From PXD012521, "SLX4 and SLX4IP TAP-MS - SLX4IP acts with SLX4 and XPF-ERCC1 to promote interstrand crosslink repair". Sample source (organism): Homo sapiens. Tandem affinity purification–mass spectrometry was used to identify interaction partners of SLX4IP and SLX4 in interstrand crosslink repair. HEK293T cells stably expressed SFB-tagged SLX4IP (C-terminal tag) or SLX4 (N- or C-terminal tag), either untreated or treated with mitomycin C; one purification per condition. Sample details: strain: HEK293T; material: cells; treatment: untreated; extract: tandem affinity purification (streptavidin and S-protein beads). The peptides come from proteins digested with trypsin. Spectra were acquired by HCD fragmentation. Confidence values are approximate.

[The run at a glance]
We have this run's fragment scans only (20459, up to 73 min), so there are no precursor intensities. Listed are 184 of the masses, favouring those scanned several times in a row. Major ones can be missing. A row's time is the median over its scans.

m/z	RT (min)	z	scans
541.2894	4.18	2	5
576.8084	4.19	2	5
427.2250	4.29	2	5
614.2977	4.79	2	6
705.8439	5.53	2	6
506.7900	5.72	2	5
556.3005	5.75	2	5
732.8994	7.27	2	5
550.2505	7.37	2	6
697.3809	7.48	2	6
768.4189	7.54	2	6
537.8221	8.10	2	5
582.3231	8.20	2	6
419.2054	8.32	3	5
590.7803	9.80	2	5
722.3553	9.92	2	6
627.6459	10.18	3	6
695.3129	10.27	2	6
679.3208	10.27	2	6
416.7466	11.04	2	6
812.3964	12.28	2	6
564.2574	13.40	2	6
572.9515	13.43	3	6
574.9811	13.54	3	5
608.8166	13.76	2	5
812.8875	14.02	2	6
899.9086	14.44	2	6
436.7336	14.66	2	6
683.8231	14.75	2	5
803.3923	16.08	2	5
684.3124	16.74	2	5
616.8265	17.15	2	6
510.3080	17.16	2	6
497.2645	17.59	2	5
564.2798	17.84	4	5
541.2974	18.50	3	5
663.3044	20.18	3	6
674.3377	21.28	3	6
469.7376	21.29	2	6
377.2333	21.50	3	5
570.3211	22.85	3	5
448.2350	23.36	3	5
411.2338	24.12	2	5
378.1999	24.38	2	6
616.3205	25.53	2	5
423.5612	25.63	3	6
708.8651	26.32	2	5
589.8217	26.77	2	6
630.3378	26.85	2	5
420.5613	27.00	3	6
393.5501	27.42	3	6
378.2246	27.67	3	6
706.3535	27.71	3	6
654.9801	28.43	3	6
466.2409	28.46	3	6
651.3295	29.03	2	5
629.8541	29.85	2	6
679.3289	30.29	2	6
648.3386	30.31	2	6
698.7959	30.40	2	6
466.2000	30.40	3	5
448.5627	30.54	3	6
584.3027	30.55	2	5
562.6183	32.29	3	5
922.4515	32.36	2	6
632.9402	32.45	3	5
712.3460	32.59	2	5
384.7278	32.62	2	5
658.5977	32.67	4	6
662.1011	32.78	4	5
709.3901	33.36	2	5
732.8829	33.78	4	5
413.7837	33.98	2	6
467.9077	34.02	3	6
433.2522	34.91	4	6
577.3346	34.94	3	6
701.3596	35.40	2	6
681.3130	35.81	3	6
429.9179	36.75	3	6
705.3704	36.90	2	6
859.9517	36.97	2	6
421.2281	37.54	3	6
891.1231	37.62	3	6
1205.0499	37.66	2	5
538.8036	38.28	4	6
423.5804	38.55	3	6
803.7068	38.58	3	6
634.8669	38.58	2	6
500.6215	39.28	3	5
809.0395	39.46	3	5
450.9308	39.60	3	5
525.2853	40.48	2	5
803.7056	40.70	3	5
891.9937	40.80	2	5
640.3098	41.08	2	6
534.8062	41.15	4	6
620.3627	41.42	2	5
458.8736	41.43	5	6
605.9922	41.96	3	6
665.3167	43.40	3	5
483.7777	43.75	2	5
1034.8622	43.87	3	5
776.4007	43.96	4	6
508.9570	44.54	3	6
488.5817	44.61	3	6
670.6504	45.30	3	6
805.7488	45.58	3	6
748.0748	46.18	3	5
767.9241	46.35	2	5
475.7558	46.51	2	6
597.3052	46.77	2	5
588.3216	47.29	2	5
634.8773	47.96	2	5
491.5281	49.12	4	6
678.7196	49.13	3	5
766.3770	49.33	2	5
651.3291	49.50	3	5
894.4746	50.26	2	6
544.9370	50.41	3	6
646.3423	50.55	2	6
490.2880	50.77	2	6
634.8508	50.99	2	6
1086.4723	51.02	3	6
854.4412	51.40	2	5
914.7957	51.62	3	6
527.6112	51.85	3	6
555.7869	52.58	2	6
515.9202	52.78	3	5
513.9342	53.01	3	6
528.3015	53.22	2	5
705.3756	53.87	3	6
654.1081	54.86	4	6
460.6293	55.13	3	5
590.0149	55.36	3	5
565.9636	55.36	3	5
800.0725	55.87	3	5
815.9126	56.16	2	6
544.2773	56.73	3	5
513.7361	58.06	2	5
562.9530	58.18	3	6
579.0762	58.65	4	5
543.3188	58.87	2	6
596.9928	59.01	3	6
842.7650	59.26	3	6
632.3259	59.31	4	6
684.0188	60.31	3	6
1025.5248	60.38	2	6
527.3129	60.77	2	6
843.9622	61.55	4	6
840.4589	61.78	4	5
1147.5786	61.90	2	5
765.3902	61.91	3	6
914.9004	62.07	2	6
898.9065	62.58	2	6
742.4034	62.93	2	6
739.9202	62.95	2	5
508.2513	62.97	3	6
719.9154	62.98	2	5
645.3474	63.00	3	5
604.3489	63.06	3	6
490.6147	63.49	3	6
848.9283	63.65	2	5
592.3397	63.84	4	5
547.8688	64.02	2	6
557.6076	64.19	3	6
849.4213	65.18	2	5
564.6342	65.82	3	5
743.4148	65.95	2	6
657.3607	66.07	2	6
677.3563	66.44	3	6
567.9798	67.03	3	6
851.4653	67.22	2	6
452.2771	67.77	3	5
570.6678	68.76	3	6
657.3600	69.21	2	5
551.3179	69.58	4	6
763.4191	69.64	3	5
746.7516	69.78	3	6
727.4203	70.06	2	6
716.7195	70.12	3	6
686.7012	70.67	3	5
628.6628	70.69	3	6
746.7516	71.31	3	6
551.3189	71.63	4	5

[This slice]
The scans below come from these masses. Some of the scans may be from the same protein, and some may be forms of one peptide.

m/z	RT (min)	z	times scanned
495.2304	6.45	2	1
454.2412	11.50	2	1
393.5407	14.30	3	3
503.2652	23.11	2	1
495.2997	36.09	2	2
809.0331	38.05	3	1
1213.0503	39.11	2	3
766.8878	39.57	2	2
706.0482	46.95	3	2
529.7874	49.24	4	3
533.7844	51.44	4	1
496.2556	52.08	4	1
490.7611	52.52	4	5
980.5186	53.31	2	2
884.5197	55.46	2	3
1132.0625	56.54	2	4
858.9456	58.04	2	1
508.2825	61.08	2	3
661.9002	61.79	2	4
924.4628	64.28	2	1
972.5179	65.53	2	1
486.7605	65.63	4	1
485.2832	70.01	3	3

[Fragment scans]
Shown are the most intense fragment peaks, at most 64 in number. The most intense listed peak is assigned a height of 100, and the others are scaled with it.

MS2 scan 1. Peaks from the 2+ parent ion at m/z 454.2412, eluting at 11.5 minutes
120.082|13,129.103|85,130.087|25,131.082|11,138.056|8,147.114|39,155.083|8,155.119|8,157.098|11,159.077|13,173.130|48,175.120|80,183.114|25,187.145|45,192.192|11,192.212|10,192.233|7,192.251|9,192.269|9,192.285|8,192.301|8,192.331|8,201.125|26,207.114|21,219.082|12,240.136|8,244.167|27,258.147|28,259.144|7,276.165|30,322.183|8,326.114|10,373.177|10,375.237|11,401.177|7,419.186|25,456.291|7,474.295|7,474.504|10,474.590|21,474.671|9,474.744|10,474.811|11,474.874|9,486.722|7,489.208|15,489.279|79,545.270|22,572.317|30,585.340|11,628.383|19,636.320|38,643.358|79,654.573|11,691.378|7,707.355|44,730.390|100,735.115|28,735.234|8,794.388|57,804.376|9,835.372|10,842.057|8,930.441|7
Fragment annotation: 175.120 (y1) | 276.165 (y2) | 375.237 (y3) | 489.279 (y4) | 636.320 (y5) | 707.355 (y6) | 794.388 (y7) | 201.125 (b2) | 259.144 (y2-NH3) | 572.317 (y5-CH4SO) | 643.358 (y6-CH4SO) | 730.390 (y7-CH4SO) | 183.114 (b2-H2O) | 173.130 (a2) | 244.167 (a3)
First choice: LSAM(+15.99)NVTR
P(correct): 99%
Alternative assignments: none found
Source protein: Structure-specific endonuclease subunit SLX4 (SLX4, Q8IY92)

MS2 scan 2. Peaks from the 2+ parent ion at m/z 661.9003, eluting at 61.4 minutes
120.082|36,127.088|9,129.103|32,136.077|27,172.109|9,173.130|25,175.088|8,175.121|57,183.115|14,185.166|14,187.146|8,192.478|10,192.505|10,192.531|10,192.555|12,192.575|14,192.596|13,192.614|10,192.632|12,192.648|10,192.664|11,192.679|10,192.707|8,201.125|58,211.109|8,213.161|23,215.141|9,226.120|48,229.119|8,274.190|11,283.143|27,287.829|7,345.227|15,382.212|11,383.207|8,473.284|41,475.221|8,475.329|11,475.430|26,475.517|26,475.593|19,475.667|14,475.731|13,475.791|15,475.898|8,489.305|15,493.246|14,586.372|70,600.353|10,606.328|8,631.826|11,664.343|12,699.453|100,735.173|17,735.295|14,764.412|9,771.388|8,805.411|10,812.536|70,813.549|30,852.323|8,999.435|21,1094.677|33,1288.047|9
Fragment annotation: 175.121 (y1) | 274.190 (y2) | 345.227 (y3) | 473.284 (y4) | 586.372 (y5) | 699.453 (y6) | 812.536 (y7) | 1094.677 (y10) | 229.119 (b2) | 211.109 (b2-H2O) | 493.246 (b5-H2O) | 606.328 (b6-H2O) | 201.125 (a2) | 283.143 (int. GPQ) | 382.212 (int. VGPQ)
First choice: EVGPQLLLQAVR
P(correct): 99%
Alternative assignments: none found
Source protein: Structure-specific endonuclease subunit SLX4 (SLX4, Q8IY92)

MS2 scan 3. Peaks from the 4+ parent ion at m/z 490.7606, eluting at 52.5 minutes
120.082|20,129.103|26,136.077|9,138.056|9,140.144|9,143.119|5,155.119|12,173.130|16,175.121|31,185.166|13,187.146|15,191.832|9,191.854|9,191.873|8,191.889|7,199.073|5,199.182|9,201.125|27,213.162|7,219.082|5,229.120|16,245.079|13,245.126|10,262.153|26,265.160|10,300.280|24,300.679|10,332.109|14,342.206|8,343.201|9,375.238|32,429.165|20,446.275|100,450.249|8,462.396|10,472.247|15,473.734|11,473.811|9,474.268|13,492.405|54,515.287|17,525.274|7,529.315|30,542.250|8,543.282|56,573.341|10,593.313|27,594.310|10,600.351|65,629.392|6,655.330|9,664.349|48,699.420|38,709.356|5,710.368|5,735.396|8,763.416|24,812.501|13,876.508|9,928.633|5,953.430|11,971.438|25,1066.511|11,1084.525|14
Fragment annotation: 175.121 (y1) | 262.153 (y2) | 375.238 (y3) | 446.275 (y4) | 593.313 (y5) | 664.349 (y6) | 763.416 (y7) | 876.508 (y8) | 343.201 (b3) | 472.247 (b4) | 543.282 (b5) | 971.438 (b9) | 1084.525 (b10) | 245.126 (y2-NH3) | 529.315 (y5-CH4SO) | 600.351 (y6-CH4SO) | 699.420 (y7-CH4SO) | 812.501 (y8-CH4SO) | 525.274 (b5-H2O) | 709.356 (b7-H2O) | 953.430 (b9-H2O) | 1066.511 (b10-H2O) | 515.287 (a5) | 173.130 (int. LS-CO) | 185.166 (int. LV-CO) | 201.125 (int. LS) | 213.162 (int. LV) | 219.082 (int. AM(+15.99)) | 229.120 (int. DL) | 245.079 (int. DE) | 332.109 (int. SED) | 342.206 (int. DLL) | 429.165 (int. PSED) | 542.250 (int. PSEDL)
First choice: KVDEAPSEDLLVAM(+15.99)ALSR
P(correct): 99%
Alternative assignments: none found
Source protein: Structure-specific endonuclease subunit SLX4 (SLX4, Q8IY92)

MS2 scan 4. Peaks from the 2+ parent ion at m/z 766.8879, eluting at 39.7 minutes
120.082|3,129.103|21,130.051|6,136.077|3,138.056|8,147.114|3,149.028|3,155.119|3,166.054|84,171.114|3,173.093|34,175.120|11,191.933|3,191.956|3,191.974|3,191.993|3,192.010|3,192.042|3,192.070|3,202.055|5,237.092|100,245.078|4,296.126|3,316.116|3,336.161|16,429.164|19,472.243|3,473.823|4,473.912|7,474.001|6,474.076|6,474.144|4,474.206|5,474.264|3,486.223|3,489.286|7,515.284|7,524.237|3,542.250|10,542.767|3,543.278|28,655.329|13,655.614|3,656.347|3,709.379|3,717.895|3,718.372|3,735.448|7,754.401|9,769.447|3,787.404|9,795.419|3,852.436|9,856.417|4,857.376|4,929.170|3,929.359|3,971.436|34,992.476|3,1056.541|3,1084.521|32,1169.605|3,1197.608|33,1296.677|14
Relative to scan 3, the neutral mass is about 427.25 Da lighter. The peaks in common include that scan's b4, b5, b9 and b10. Shifted by that mass: scan 3's y6 to 237.092 (y2 here), y7 to 336.161 (y3 here).
Fragment annotation: 166.054 (y1) | 237.092 (y2) | 336.161 (y3) | 472.243 (b4) | 543.278 (b5) | 856.417 (b8) | 971.436 (b9) | 486.223 (b9++) | 1084.521 (b10) | 542.767 (b10++) | 1197.608 (b11) | 1296.677 (b12) | 173.093 (y2-CH4SO) | 515.284 (a5) | 171.114 (int. VA) | 245.078 (int. DE) | 316.116 (int. DEA) | 429.164 (int. PSED) | 542.250 (int. PSEDL)
First choice: KVDEAPSEDLLVAM(+15.99)
P(correct): 99%
Alternative assignments: none found
Source protein: Structure-specific endonuclease subunit SLX4 (SLX4, Q8IY92)

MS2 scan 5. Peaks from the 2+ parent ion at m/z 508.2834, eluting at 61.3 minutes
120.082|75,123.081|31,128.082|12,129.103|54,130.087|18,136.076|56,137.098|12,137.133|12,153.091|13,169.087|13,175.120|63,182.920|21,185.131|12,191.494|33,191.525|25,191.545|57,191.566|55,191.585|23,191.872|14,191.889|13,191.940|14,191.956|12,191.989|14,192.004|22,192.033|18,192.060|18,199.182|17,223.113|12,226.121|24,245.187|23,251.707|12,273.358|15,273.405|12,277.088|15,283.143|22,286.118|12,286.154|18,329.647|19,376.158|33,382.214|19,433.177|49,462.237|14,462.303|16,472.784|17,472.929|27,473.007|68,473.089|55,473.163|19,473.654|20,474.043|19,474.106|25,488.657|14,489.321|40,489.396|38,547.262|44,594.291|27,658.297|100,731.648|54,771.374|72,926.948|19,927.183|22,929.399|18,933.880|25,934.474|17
Fragment annotation: 245.187 (y2) | 277.088 (b2) | 376.158 (b3) | 433.177 (b4) | 658.297 (b6) | 771.374 (b7) | 594.291 (b6-CH4SO)
First choice: M(+15.99)EVGPQLLL
P(correct): 98%
Alternative assignments: none found
Source protein: Structure-specific endonuclease subunit SLX4 (SLX4, Q8IY92)

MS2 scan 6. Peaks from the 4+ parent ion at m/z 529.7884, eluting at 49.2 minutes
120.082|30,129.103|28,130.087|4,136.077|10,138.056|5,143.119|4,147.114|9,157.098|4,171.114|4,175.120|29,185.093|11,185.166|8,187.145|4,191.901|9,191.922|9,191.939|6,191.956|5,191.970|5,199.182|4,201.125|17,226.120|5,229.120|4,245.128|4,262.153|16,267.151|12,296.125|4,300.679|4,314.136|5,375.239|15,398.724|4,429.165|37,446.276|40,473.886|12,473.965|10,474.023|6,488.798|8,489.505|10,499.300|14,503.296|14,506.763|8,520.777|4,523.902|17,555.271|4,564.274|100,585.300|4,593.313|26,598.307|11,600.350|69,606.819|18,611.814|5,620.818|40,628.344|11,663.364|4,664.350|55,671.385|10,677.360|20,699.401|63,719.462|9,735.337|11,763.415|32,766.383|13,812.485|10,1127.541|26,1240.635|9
Against scan 3, this peptide measures about 156.11 Da heavier. The peaks in common include that scan's y1, y2, y3, y4, y5, y6 and y7. Moved by the same mass: scan 3's b3 to 499.300 (b4 here), b4 to 628.344 (b5 here), b9 to 1127.541 (b10 here), b10 to 1240.635 (b11 here).
Fragment annotation: 175.120 (y1) | 262.153 (y2) | 375.239 (y3) | 446.276 (y4) | 593.313 (y5) | 664.350 (y6) | 763.415 (y7) | 499.300 (b4) | 628.344 (b5) | 398.724 (b7++) | 506.763 (b9++) | 1127.541 (b10) | 564.274 (b10++) | 1240.635 (b11) | 620.818 (b11++) | 677.360 (b12++) | 245.128 (y2-NH3) | 555.271 (b10-H2O++) | 611.814 (b11-H2O++) | 600.350 (a5) | 143.119 (int. VA-CO) | 157.098 (int. PS-CO) | 171.114 (int. VA) | 185.093 (int. PS) | 201.125 (int. LS) | 229.120 (int. DL) | 296.125 (int. PSE-H2O) | 314.136 (int. PSE) | 429.165 (int. PSED)
First choice: RKVDEAPSEDLLVAM(+15.99)ALSR
P(correct): 99%
Alternative assignments: none found
Source protein: Structure-specific endonuclease subunit SLX4 (SLX4, Q8IY92)

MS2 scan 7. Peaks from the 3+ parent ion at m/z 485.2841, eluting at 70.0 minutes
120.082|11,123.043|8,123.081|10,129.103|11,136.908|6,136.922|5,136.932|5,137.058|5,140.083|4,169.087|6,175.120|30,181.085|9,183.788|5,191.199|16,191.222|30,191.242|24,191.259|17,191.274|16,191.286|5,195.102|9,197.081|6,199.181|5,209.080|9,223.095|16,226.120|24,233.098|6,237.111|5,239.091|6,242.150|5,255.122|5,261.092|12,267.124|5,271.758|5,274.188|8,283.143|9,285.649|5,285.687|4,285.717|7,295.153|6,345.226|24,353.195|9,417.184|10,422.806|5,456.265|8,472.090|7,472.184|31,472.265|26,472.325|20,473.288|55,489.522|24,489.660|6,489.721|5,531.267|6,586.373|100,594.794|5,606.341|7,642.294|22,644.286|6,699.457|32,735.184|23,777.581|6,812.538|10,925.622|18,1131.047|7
Against scan 2, this peptide measures about 131.04 Da heavier. Shared peaks include that scan's y1, y2, y3, y4, y5, y6 and y7.
Fragment annotation: 175.120 (y1) | 274.188 (y2) | 345.226 (y3) | 473.288 (y4) | 586.373 (y5) | 699.457 (y6) | 812.538 (y7) | 261.092 (b2) | 417.184 (b4) | 642.294 (b6) | 456.265 (y4-NH3) | 233.098 (a2) | 283.143 (int. GPQ)
First choice: MEVGPQLLLQAVR
P(correct): 99%
Alternative assignments: none found
Source protein: Structure-specific endonuclease subunit SLX4 (SLX4, Q8IY92)

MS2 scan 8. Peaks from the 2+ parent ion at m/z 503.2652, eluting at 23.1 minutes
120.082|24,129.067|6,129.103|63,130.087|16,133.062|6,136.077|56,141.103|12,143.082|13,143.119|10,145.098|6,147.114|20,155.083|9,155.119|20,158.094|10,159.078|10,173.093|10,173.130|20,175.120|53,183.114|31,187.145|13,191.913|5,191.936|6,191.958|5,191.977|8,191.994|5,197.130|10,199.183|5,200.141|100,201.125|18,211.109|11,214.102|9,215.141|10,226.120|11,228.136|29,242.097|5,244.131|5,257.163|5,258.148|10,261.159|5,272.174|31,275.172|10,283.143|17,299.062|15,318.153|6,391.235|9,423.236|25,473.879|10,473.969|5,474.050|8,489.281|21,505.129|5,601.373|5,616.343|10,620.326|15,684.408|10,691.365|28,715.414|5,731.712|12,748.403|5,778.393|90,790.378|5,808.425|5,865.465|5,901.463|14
Fragment annotation: 175.120 (y1) | 489.281 (y4) | 620.326 (y5) | 691.365 (y6) | 778.393 (y7) | 228.136 (b2) | 158.094 (y1-NH3) | 211.109 (b2-NH3) | 200.141 (a2)
First choice: NLSAMNVTR
P(correct): 99%
Alternative assignments: none found
Source protein: Structure-specific endonuclease subunit SLX4 (SLX4, Q8IY92)

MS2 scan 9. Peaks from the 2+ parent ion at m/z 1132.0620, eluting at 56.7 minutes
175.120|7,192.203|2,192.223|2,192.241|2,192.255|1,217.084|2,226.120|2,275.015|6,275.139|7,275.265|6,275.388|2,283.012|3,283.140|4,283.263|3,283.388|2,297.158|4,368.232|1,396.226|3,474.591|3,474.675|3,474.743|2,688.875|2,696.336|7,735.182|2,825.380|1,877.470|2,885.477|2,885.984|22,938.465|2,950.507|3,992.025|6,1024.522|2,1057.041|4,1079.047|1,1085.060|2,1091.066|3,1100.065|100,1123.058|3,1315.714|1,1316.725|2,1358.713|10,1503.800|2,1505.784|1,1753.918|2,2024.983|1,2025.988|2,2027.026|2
Fragment annotation: 175.120 (y1) | 696.336 (y6) | 825.380 (y7) | 938.465 (y8) | 885.984 (y17++) | 950.507 (y18++) | 217.084 (b2) | 1358.713 (y12-NH3) | 877.470 (y17-NH3++) | 1503.800 (b15-CH4SO) | 1100.065 (precursor-CH4SO++) | 1123.058 (precursor-H2O++) | 226.120 (int. PGA) | 297.158 (int. PGAA) | 396.226 (int. PGAAV)
First choice: SEM(+15.99)EPGAAVPALRLESAFSER
P(correct): 90%
Alternative assignments: none found
Source protein: Structure-specific endonuclease subunit SLX4 (SLX4, Q8IY92)

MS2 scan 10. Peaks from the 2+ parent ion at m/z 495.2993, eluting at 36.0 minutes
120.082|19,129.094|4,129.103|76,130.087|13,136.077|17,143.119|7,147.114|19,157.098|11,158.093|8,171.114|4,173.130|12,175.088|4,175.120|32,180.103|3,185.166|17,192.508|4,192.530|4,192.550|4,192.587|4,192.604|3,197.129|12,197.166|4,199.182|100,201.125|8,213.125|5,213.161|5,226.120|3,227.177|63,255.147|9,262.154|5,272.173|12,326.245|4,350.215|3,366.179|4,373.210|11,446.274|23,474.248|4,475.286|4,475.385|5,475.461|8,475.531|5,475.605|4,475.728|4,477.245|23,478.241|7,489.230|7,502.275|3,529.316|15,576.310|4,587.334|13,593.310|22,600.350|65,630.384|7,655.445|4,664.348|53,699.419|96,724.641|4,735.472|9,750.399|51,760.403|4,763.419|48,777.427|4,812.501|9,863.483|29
Compared with scan 3, this peptide measures about 970.43 Da lighter. Shared peaks include that scan's y1, y2, y4, y5, y6 and y7.
Fragment annotation: 175.120 (y1) | 262.154 (y2) | 446.274 (y4) | 593.310 (y5) | 664.348 (y6) | 763.419 (y7) | 227.177 (b2) | 326.245 (b3) | 158.093 (y1-NH3) | 529.316 (y5-CH4SO) | 600.350 (y6-CH4SO) | 699.419 (y7-CH4SO) | 373.210 (y7-H2O++) | 812.501 (y8-CH4SO) | 199.182 (a2)
First choice: LLVAM(+15.99)ALSR
P(correct): 99%
Alternative assignments: none found
Source protein: Structure-specific endonuclease subunit SLX4 (SLX4, Q8IY92)

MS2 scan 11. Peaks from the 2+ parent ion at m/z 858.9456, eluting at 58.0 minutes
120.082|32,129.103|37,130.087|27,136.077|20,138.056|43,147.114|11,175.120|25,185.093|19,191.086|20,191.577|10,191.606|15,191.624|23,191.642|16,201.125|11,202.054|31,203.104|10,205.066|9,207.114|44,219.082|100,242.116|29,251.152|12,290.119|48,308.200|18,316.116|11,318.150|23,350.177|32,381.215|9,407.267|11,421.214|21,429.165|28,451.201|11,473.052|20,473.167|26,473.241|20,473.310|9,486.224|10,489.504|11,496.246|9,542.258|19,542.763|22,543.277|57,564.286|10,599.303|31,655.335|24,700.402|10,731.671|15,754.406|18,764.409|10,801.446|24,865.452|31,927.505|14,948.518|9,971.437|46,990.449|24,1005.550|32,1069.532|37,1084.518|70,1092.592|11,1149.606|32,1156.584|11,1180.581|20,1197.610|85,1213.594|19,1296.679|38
Relative to scan 4, the neutral mass is about 184.12 Da heavier. Recurring here: scan 4's b5, b9, b9++, b10, b10++, b11 and b12. Shifted by that mass: that scan's y1 to 350.177 (y3 here), y2 to 421.214 (y4 here).
Fragment annotation: 350.177 (y3) | 421.214 (y4) | 543.277 (b5) | 971.437 (b9) | 486.224 (b9++) | 1084.518 (b10) | 542.763 (b10++) | 1197.610 (b11) | 599.303 (b11++) | 1296.679 (b12) | 1156.584 (y11-H2O) | 1180.581 (b11-NH3) | 290.119 (int. AM(+15.99)A) | 316.116 (int. DEA) | 318.150 (int. VAM(+15.99)) | 429.165 (int. PSED) | 655.335 (int. PSEDLL)
First choice: KVDEAPSEDLLVAM(+15.99)AL
P(correct): 85%
Alternative assignments: none found
Source protein: Structure-specific endonuclease subunit SLX4 (SLX4, Q8IY92)

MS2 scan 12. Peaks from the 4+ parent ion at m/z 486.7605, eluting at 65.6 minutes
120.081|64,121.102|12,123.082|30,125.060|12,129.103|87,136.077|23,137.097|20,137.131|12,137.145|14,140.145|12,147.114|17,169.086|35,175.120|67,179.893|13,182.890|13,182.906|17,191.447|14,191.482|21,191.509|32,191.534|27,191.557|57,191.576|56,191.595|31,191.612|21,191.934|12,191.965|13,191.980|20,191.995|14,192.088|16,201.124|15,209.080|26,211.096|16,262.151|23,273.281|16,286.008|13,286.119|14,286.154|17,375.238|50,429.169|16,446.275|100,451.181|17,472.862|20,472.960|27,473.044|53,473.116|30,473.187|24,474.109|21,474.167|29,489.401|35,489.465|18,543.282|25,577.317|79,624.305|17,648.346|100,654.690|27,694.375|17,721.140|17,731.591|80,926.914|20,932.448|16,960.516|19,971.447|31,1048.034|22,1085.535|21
Relative to scan 3, this peptide measures about 16.00 Da lighter. Recurring here: that scan's b5, b9, y1, y2, y3 and y4. Moved by the same mass: that scan's y5 to 577.317.
Fragment annotation: 175.120 (y1) | 262.151 (y2) | 375.238 (y3) | 446.275 (y4) | 577.317 (y5) | 543.282 (b5) | 971.447 (b9)
First choice: KVDEAPSEDLLVAMALSR
P(correct): 90%
Alternative assignments: none found
Source protein: Structure-specific endonuclease subunit SLX4 (SLX4, Q8IY92)

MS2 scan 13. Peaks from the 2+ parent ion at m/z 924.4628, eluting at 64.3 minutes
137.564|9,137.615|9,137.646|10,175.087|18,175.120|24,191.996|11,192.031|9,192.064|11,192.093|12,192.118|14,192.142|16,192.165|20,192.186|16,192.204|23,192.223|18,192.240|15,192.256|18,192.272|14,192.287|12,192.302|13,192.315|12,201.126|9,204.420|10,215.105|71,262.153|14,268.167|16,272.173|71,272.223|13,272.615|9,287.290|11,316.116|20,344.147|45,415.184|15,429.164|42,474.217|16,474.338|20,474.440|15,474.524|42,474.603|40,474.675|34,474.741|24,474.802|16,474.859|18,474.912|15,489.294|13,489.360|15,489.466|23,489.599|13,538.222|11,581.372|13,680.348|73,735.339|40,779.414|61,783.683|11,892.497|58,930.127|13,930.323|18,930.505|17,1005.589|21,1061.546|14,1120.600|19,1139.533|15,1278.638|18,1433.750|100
Fragment annotation: 175.120 (y1) | 262.153 (y2) | 680.348 (y6) | 779.414 (y7) | 892.497 (y8) | 1005.589 (y9) | 1120.600 (y10) | 1433.750 (y13) | 215.105 (b2) | 344.147 (b3) | 415.184 (b4) | 316.116 (int. DEA) | 429.164 (int. PSED)
First choice: VDEAPSEDLLVAM(+31.99)ALSR
P(correct): 85%
Alternative assignments: none found
Source protein: Structure-specific endonuclease subunit SLX4 (SLX4, Q8IY92)

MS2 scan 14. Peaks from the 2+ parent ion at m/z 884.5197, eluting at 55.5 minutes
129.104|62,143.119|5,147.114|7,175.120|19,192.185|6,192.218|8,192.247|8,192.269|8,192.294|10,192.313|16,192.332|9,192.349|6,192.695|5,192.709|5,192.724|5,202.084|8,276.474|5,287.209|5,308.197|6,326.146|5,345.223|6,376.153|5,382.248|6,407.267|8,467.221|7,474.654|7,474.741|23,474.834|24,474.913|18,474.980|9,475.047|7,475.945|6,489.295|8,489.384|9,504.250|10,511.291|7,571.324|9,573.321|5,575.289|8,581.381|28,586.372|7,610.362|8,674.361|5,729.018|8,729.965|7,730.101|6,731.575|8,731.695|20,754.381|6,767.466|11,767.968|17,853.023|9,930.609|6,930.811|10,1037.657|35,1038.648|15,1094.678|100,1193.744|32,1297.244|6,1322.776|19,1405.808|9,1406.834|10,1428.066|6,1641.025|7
Against scan 7, this peptide measures about 314.19 Da heavier. The peaks in common include that scan's y1, y3 and y5. Moved by the same mass: scan 7's b2 to 575.289 (b5 here).
Fragment annotation: 175.120 (y1) | 345.223 (y3) | 586.372 (y5) | 1037.657 (y9) | 1094.678 (y10) | 1193.744 (y11) | 1322.776 (y12) | 575.289 (b5) | 674.361 (b6) | 382.248 (b4-CH4SO) | 511.291 (b5-CH4SO) | 610.362 (b6-CH4SO) | 1405.808 (b13-H2O) | 143.119 (a2) | 376.153 (int. M(+15.99)EV) | 504.250 (int. VKM(+15.99)E)
First choice: AVKM(+15.99)EVGPQLLLQAVR
P(correct): 90%
Alternative assignments: none found
Source protein: Structure-specific endonuclease subunit SLX4 (SLX4, Q8IY92)

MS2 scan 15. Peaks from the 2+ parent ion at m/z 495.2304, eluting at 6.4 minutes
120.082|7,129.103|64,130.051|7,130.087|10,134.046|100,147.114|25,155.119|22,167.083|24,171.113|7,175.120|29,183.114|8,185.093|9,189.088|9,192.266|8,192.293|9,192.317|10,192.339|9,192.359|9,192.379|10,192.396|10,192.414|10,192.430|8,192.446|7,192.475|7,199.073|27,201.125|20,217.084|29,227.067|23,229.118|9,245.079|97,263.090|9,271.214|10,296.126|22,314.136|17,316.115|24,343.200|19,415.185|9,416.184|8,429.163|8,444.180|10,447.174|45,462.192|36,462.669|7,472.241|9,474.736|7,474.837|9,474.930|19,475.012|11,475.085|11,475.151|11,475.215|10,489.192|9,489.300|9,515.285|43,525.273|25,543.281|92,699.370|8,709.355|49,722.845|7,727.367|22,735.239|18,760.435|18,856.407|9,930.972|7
Against scan 4, this peptide measures about 543.31 Da lighter. Shared peaks include that scan's b4, b5 and b8.
Fragment annotation: 134.046 (y1) | 263.090 (y2) | 447.174 (y4) | 343.200 (b3) | 472.241 (b4) | 543.281 (b5) | 727.367 (b7) | 856.407 (b8) | 245.079 (y2-H2O) | 429.163 (y4-H2O) | 525.273 (b5-H2O) | 709.355 (b7-H2O) | 515.285 (a5) | 699.370 (a7) | 296.126 (int. PSE-H2O) | 314.136 (int. PSE) | 316.115 (int. DEA) | 415.185 (int. VDEA)
First choice: KVDEAPSED
P(correct): 99%
Alternative assignments: none found
Source protein: Structure-specific endonuclease subunit SLX4 (SLX4, Q8IY92)

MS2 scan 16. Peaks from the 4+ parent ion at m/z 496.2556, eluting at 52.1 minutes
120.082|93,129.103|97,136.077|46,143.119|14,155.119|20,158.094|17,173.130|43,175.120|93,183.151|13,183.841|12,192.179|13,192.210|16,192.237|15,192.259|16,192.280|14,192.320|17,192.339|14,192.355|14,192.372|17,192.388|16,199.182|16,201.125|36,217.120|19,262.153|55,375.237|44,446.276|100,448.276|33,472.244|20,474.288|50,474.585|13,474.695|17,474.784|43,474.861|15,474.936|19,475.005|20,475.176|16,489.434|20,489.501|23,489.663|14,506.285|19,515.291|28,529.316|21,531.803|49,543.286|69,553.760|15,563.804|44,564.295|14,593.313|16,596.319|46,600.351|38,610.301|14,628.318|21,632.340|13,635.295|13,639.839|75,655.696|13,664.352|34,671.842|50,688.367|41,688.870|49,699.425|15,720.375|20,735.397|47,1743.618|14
Compared with scan 3, this peptide measures about 21.98 Da heavier. Recurring here: that scan's b4, b5, y1, y2, y3, y4, y5 and y6.
Fragment annotation: 175.120 (y1) | 262.153 (y2) | 375.237 (y3) | 446.276 (y4) | 593.313 (y5) | 664.352 (y6) | 563.804 (y10++) | 671.842 (y12++) | 720.375 (y13++) | 472.244 (b4) | 543.286 (b5) | 553.760 (b10++) | 610.301 (b11++) | 158.094 (y1-NH3) | 529.316 (y5-CH4SO) | 600.351 (y6-CH4SO) | 699.425 (y7-CH4SO) | 531.803 (y10-CH4SO++) | 639.839 (y12-CH4SO++) | 688.367 (y13-CH4SO++) | 515.291 (a5) | 688.870 (y13-CH4SO++ iso1)
First choice: KVDEAPSEDLLVAM(+15.99)ALSR with a sodium ion in place of a proton (+21.982 Da); the site is not settled
P(correct): 90%
Alternative assignments: none found
Source protein: Structure-specific endonuclease subunit SLX4 (SLX4, Q8IY92)

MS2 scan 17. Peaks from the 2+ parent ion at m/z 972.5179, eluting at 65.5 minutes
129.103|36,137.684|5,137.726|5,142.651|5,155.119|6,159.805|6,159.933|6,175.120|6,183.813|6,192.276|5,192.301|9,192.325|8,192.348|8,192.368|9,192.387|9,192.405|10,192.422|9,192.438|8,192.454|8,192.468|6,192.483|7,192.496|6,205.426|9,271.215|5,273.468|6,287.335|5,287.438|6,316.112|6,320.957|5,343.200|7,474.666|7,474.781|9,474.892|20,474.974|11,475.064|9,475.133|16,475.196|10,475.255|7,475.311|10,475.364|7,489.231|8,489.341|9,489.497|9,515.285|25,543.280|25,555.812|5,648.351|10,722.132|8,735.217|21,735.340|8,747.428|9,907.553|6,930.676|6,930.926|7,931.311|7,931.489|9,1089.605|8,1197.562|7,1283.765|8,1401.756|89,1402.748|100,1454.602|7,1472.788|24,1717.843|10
Relative to scan 3, this peptide measures about 15.99 Da lighter. Recurring here: that scan's b3, b5 and y1. Moved by the same mass: scan 3's y6 to 648.351, y7 to 747.428.
Fragment annotation: 175.120 (y1) | 648.351 (y6) | 747.428 (y7) | 1401.756 (y13) | 1472.788 (y14) | 343.200 (b3) | 543.280 (b5) | 515.285 (a5) | 1402.748 (y13 iso1)
First choice: KVDEAPSEDLLVAMALSR
P(correct): 90%
Alternative assignments: none found
Source protein: Structure-specific endonuclease subunit SLX4 (SLX4, Q8IY92)

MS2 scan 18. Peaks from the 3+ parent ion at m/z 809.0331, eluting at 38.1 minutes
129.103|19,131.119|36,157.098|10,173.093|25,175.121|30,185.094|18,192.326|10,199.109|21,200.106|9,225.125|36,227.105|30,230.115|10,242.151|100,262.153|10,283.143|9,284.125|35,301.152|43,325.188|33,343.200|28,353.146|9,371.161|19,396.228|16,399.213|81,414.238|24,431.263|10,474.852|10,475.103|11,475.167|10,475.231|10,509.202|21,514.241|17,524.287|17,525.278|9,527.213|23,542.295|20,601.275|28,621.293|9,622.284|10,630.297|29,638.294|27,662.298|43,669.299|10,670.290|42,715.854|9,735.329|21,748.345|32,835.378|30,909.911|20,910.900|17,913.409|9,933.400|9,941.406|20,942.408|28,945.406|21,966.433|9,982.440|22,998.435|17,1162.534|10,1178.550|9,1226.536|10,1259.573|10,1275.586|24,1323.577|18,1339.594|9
Fragment annotation: 175.121 (y1) | 262.153 (y2) | 399.213 (y3) | 514.241 (y4) | 601.275 (y5) | 748.345 (y6) | 835.378 (y7) | 982.440 (y8) | 1226.536 (y10) | 1323.577 (y11) | 662.298 (y11++) | 942.408 (y17++) | 242.151 (b2) | 343.200 (b3) | 414.238 (b4) | 542.295 (b5) | 1162.534 (y10-CH4SO) | 630.297 (y11-CH4SO++) | 933.400 (y17-H2O++) | 225.125 (b2-NH3) | 325.188 (b3-H2O) | 396.228 (b4-H2O) | 524.287 (b5-H2O) | 157.098 (int. SP-CO) | 173.093 (int. TA) | 185.094 (int. SP) | 200.106 (int. AQ) | 230.115 (int. QT) | 283.143 (int. QTA-H2O) | 301.152 (int. QTA) | 353.146 (int. QP(+15.99)E-H2O) | 371.161 (int. QP(+15.99)E)
First choice: LQTAQP(+15.99)EGSSSPPM(+15.99)FSFSDHSR
P(correct): 45%
Alternative assignments: LQTAQPEGSSSP(+15.99)PM(+15.99)FSFSDHSR (prob. 15%); LQTAQP(+15.99)EGSSSPP(+15.99)MFSFSDHSR (prob. 5%)
Source protein: Structure-specific endonuclease subunit SLX4 (SLX4, Q8IY92), if the peptide is right

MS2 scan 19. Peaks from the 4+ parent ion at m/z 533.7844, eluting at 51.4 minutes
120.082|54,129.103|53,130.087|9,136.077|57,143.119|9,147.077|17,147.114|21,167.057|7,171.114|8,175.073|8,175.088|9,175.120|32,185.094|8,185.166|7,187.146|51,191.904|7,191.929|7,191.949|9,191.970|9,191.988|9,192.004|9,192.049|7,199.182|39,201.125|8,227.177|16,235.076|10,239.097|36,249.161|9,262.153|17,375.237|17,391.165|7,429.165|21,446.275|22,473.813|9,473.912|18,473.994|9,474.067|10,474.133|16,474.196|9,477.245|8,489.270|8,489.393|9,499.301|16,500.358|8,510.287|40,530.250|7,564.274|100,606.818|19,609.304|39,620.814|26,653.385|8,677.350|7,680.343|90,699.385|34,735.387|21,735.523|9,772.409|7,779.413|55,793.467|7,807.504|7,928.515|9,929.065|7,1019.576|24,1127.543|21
Compared with scan 13, this peptide measures about 284.20 Da heavier. Shared peaks include that scan's y1, y2, y6 and y7. Moved by the same mass: that scan's b2 to 499.301 (b4 here), b4 to 699.385 (b6 here).
Fragment annotation: 175.120 (y1) | 262.153 (y2) | 375.237 (y3) | 446.275 (y4) | 609.304 (y5) | 680.343 (y6) | 779.413 (y7) | 499.301 (b4) | 699.385 (b6) | 1127.543 (b10) | 564.274 (b10++) | 620.814 (b11++) | 677.350 (b12++) | 429.165 (int. PSED)
First choice: RKVDEAPSEDLLVAM(+31.99)ALSR
P(correct): 90%
Alternative assignments: none found
Source protein: Structure-specific endonuclease subunit SLX4 (SLX4, Q8IY92)

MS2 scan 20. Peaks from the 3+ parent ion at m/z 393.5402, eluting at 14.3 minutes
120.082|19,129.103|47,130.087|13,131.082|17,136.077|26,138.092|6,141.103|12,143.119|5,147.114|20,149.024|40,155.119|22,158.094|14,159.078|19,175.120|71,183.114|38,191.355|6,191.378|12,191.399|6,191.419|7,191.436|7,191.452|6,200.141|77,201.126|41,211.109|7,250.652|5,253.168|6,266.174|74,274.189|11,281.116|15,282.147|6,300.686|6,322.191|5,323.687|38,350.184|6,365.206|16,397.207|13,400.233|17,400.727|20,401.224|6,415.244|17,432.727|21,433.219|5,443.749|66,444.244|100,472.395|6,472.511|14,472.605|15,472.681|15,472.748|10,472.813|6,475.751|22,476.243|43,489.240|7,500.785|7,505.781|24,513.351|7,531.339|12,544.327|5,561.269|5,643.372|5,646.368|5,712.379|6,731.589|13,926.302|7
Fragment annotation: 175.120 (y1) | 531.339 (y4) | 266.174 (y4++) | 646.368 (y5) | 323.687 (y5++) | 397.207 (y6++) | 432.727 (y7++) | 476.243 (y8++) | 158.094 (y1-NH3) | 415.244 (y3-NH3) | 365.206 (y6-CH4SO++) | 400.727 (y7-CH4SO++) | 444.244 (y8-CH4SO++) | 211.109 (b2-NH3) | 200.141 (a2)
First choice: NLSAM(+15.99)N(+0.98)VTRR
P(correct): 99%
Alternative assignments: none found
Source protein: Structure-specific endonuclease subunit SLX4 (SLX4, Q8IY92)

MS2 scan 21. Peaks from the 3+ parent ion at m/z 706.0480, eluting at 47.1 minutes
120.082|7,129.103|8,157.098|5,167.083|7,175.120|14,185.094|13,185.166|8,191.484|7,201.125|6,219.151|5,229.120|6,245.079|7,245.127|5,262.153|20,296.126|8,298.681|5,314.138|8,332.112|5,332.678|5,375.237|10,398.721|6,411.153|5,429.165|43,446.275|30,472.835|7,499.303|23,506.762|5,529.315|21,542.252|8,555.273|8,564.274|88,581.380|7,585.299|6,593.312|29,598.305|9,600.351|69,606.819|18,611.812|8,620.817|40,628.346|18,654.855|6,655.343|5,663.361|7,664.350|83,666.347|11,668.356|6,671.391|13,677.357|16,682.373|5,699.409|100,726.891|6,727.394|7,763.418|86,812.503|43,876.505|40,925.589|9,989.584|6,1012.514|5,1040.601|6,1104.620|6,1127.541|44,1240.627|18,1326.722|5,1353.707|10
The same neutral mass as scan 6, in a different charge state, but 2 min earlier. The peaks in common include scan 6's b12++, y1, y2, y3, y4, y5, y6 and y7.
Fragment annotation: 175.120 (y1) | 262.153 (y2) | 375.237 (y3) | 446.275 (y4) | 593.312 (y5) | 664.350 (y6) | 332.678 (y6++) | 763.418 (y7) | 876.505 (y8) | 989.584 (y9) | 1104.620 (y10) | 499.303 (b4) | 628.346 (b5) | 398.721 (b7++) | 1012.514 (b9) | 506.762 (b9++) | 1127.541 (b10) | 564.274 (b10++) | 1240.627 (b11) | 620.817 (b11++) | 1353.707 (b12) | 677.357 (b12++) | 726.891 (b13++) | 245.127 (y2-NH3) | 529.315 (y5-CH4SO) | 812.503 (y8-CH4SO) | 925.589 (y9-CH4SO) | 555.273 (b10-H2O++) | 611.812 (b11-H2O++) | 668.356 (b12-H2O++) | 600.351 (a5) | 157.098 (int. PS-CO) | 167.083 (int. PS-H2O) | 185.094 (int. PS) | 201.125 (int. LS) | 229.120 (int. DL) | 245.079 (int. DE) | 296.126 (int. PSE-H2O) | 314.138 (int. PSE) | 332.112 (int. SED) | 429.165 (int. PSED) | 542.252 (int. PSEDL) | 727.394 (b13++ iso1)
First choice: RKVDEAPSEDLLVAM(+15.99)ALSR
P(correct): 99%
Alternative assignments: none found
Source protein: Structure-specific endonuclease subunit SLX4 (SLX4, Q8IY92)

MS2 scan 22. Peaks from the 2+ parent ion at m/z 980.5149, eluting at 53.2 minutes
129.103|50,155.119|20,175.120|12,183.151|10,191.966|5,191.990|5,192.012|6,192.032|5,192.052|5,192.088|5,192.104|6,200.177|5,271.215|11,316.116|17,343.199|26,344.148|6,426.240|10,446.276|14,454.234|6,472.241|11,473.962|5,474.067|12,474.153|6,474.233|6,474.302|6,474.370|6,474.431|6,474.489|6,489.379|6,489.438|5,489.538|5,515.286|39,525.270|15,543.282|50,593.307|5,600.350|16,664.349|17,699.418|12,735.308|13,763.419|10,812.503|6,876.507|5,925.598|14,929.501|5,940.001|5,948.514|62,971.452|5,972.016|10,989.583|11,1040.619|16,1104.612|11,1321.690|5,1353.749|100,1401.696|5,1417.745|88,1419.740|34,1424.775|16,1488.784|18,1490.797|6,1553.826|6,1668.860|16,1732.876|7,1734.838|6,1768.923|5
Same neutral mass as scan 3, in a different charge state. The peaks in common include scan 3's b5, b9, y1, y4, y5, y6, y7 and y8.
Fragment annotation: 175.120 (y1) | 446.276 (y4) | 593.307 (y5) | 664.349 (y6) | 763.419 (y7) | 876.507 (y8) | 989.583 (y9) | 1104.612 (y10) | 1417.745 (y13) | 1488.784 (y14) | 1732.876 (y16) | 343.199 (b3) | 472.241 (b4) | 543.282 (b5) | 971.452 (b9) | 600.350 (y6-CH4SO) | 699.418 (y7-CH4SO) | 812.503 (y8-CH4SO) | 1040.619 (y10-CH4SO) | 1353.749 (y13-CH4SO) | 1424.775 (y14-CH4SO) | 1553.826 (y15-CH4SO) | 1668.860 (y16-CH4SO) | 454.234 (b4-H2O) | 525.270 (b5-H2O) | 200.177 (a2) | 515.286 (a5) | 948.514 (precursor-CH4SO++) | 316.116 (int. DEA) | 344.148 (int. VDE)
First choice: KVDEAPSEDLLVAM(+15.99)ALSR
P(correct): 99%
Alternative assignments: none found
Source protein: Structure-specific endonuclease subunit SLX4 (SLX4, Q8IY92)

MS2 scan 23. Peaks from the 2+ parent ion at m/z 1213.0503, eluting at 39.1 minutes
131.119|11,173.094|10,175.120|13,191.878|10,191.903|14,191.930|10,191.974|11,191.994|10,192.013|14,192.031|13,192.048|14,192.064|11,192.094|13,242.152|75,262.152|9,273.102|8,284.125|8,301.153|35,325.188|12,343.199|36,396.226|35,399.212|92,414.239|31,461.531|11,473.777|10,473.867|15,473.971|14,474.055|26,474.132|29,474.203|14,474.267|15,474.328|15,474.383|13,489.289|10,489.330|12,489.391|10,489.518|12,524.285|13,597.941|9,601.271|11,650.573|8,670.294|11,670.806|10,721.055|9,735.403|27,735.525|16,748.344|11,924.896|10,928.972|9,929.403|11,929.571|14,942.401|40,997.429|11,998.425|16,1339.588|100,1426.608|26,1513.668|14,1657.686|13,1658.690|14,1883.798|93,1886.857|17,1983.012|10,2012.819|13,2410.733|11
Fragment annotation: 175.120 (y1) | 262.152 (y2) | 399.212 (y3) | 601.271 (y5) | 748.344 (y6) | 1339.588 (y11) | 670.294 (y11++) | 1426.608 (y12) | 1657.686 (y15) | 1883.798 (y17) | 942.401 (y17++) | 242.152 (b2) | 343.199 (b3) | 414.239 (b4) | 997.429 (y18-H2O++) | 325.188 (b3-H2O) | 396.226 (b4-H2O) | 524.285 (b5-H2O) | 173.094 (int. TA) | 284.125 (int. PEG) | 301.153 (int. QTA) | 1658.690 (y15 iso1)
First choice: LQTAQPEGSSSPPM(+31.99)FSFSDHSR
P(correct): 85%
Alternative assignments: none found
Source protein: Structure-specific endonuclease subunit SLX4 (SLX4, Q8IY92)

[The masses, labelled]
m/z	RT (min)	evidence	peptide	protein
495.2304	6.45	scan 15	KVDEAPSED	SLX4
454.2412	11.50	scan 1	LSAM(+15.99)NVTR	SLX4
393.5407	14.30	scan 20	NLSAM(+15.99)N(+0.98)VTRR	SLX4
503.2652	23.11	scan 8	NLSAMNVTR	SLX4
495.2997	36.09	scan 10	LLVAM(+15.99)ALSR	SLX4
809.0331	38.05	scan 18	LQTAQP(+15.99)EGSSSPPM(+15.99)FSFSDHSR (only a guess)	SLX4, if the peptide is right
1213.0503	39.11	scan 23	LQTAQPEGSSSPPM(+31.99)FSFSDHSR	SLX4
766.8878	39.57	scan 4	KVDEAPSEDLLVAM(+15.99)	SLX4
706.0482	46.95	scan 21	RKVDEAPSEDLLVAM(+15.99)ALSR	SLX4
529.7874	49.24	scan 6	RKVDEAPSEDLLVAM(+15.99)ALSR	SLX4
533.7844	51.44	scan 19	RKVDEAPSEDLLVAM(+31.99)ALSR	SLX4
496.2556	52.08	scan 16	KVDEAPSEDLLVAM(+15.99)ALSR + a sodium ion in place of a proton (+21.982 Da) (site open)	SLX4
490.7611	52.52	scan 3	KVDEAPSEDLLVAM(+15.99)ALSR	SLX4
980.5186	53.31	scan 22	KVDEAPSEDLLVAM(+15.99)ALSR	SLX4
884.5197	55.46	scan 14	AVKM(+15.99)EVGPQLLLQAVR	SLX4
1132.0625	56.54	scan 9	SEM(+15.99)EPGAAVPALRLESAFSER	SLX4
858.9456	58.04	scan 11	KVDEAPSEDLLVAM(+15.99)AL	SLX4
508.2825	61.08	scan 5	M(+15.99)EVGPQLLL	SLX4
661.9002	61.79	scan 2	EVGPQLLLQAVR	SLX4
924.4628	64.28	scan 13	VDEAPSEDLLVAM(+31.99)ALSR	SLX4
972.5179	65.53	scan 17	KVDEAPSEDLLVAMALSR	SLX4
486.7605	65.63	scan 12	KVDEAPSEDLLVAMALSR	SLX4
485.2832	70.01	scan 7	MEVGPQLLLQAVR	SLX4

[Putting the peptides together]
- Scans 1, 2, 3, 4, 5, 6, 7, 8, 9, 10, 11, 12, 13, 14, 15, 16, 17, 19, 20, 21, 22 and 23: 16 peptides of Structure-specific endonuclease subunit SLX4 (SLX4, Q8IY92). These scans cover residues 302-311, 357-394 and 411-450 of its 1834 residues. Scan 18 may belong here too.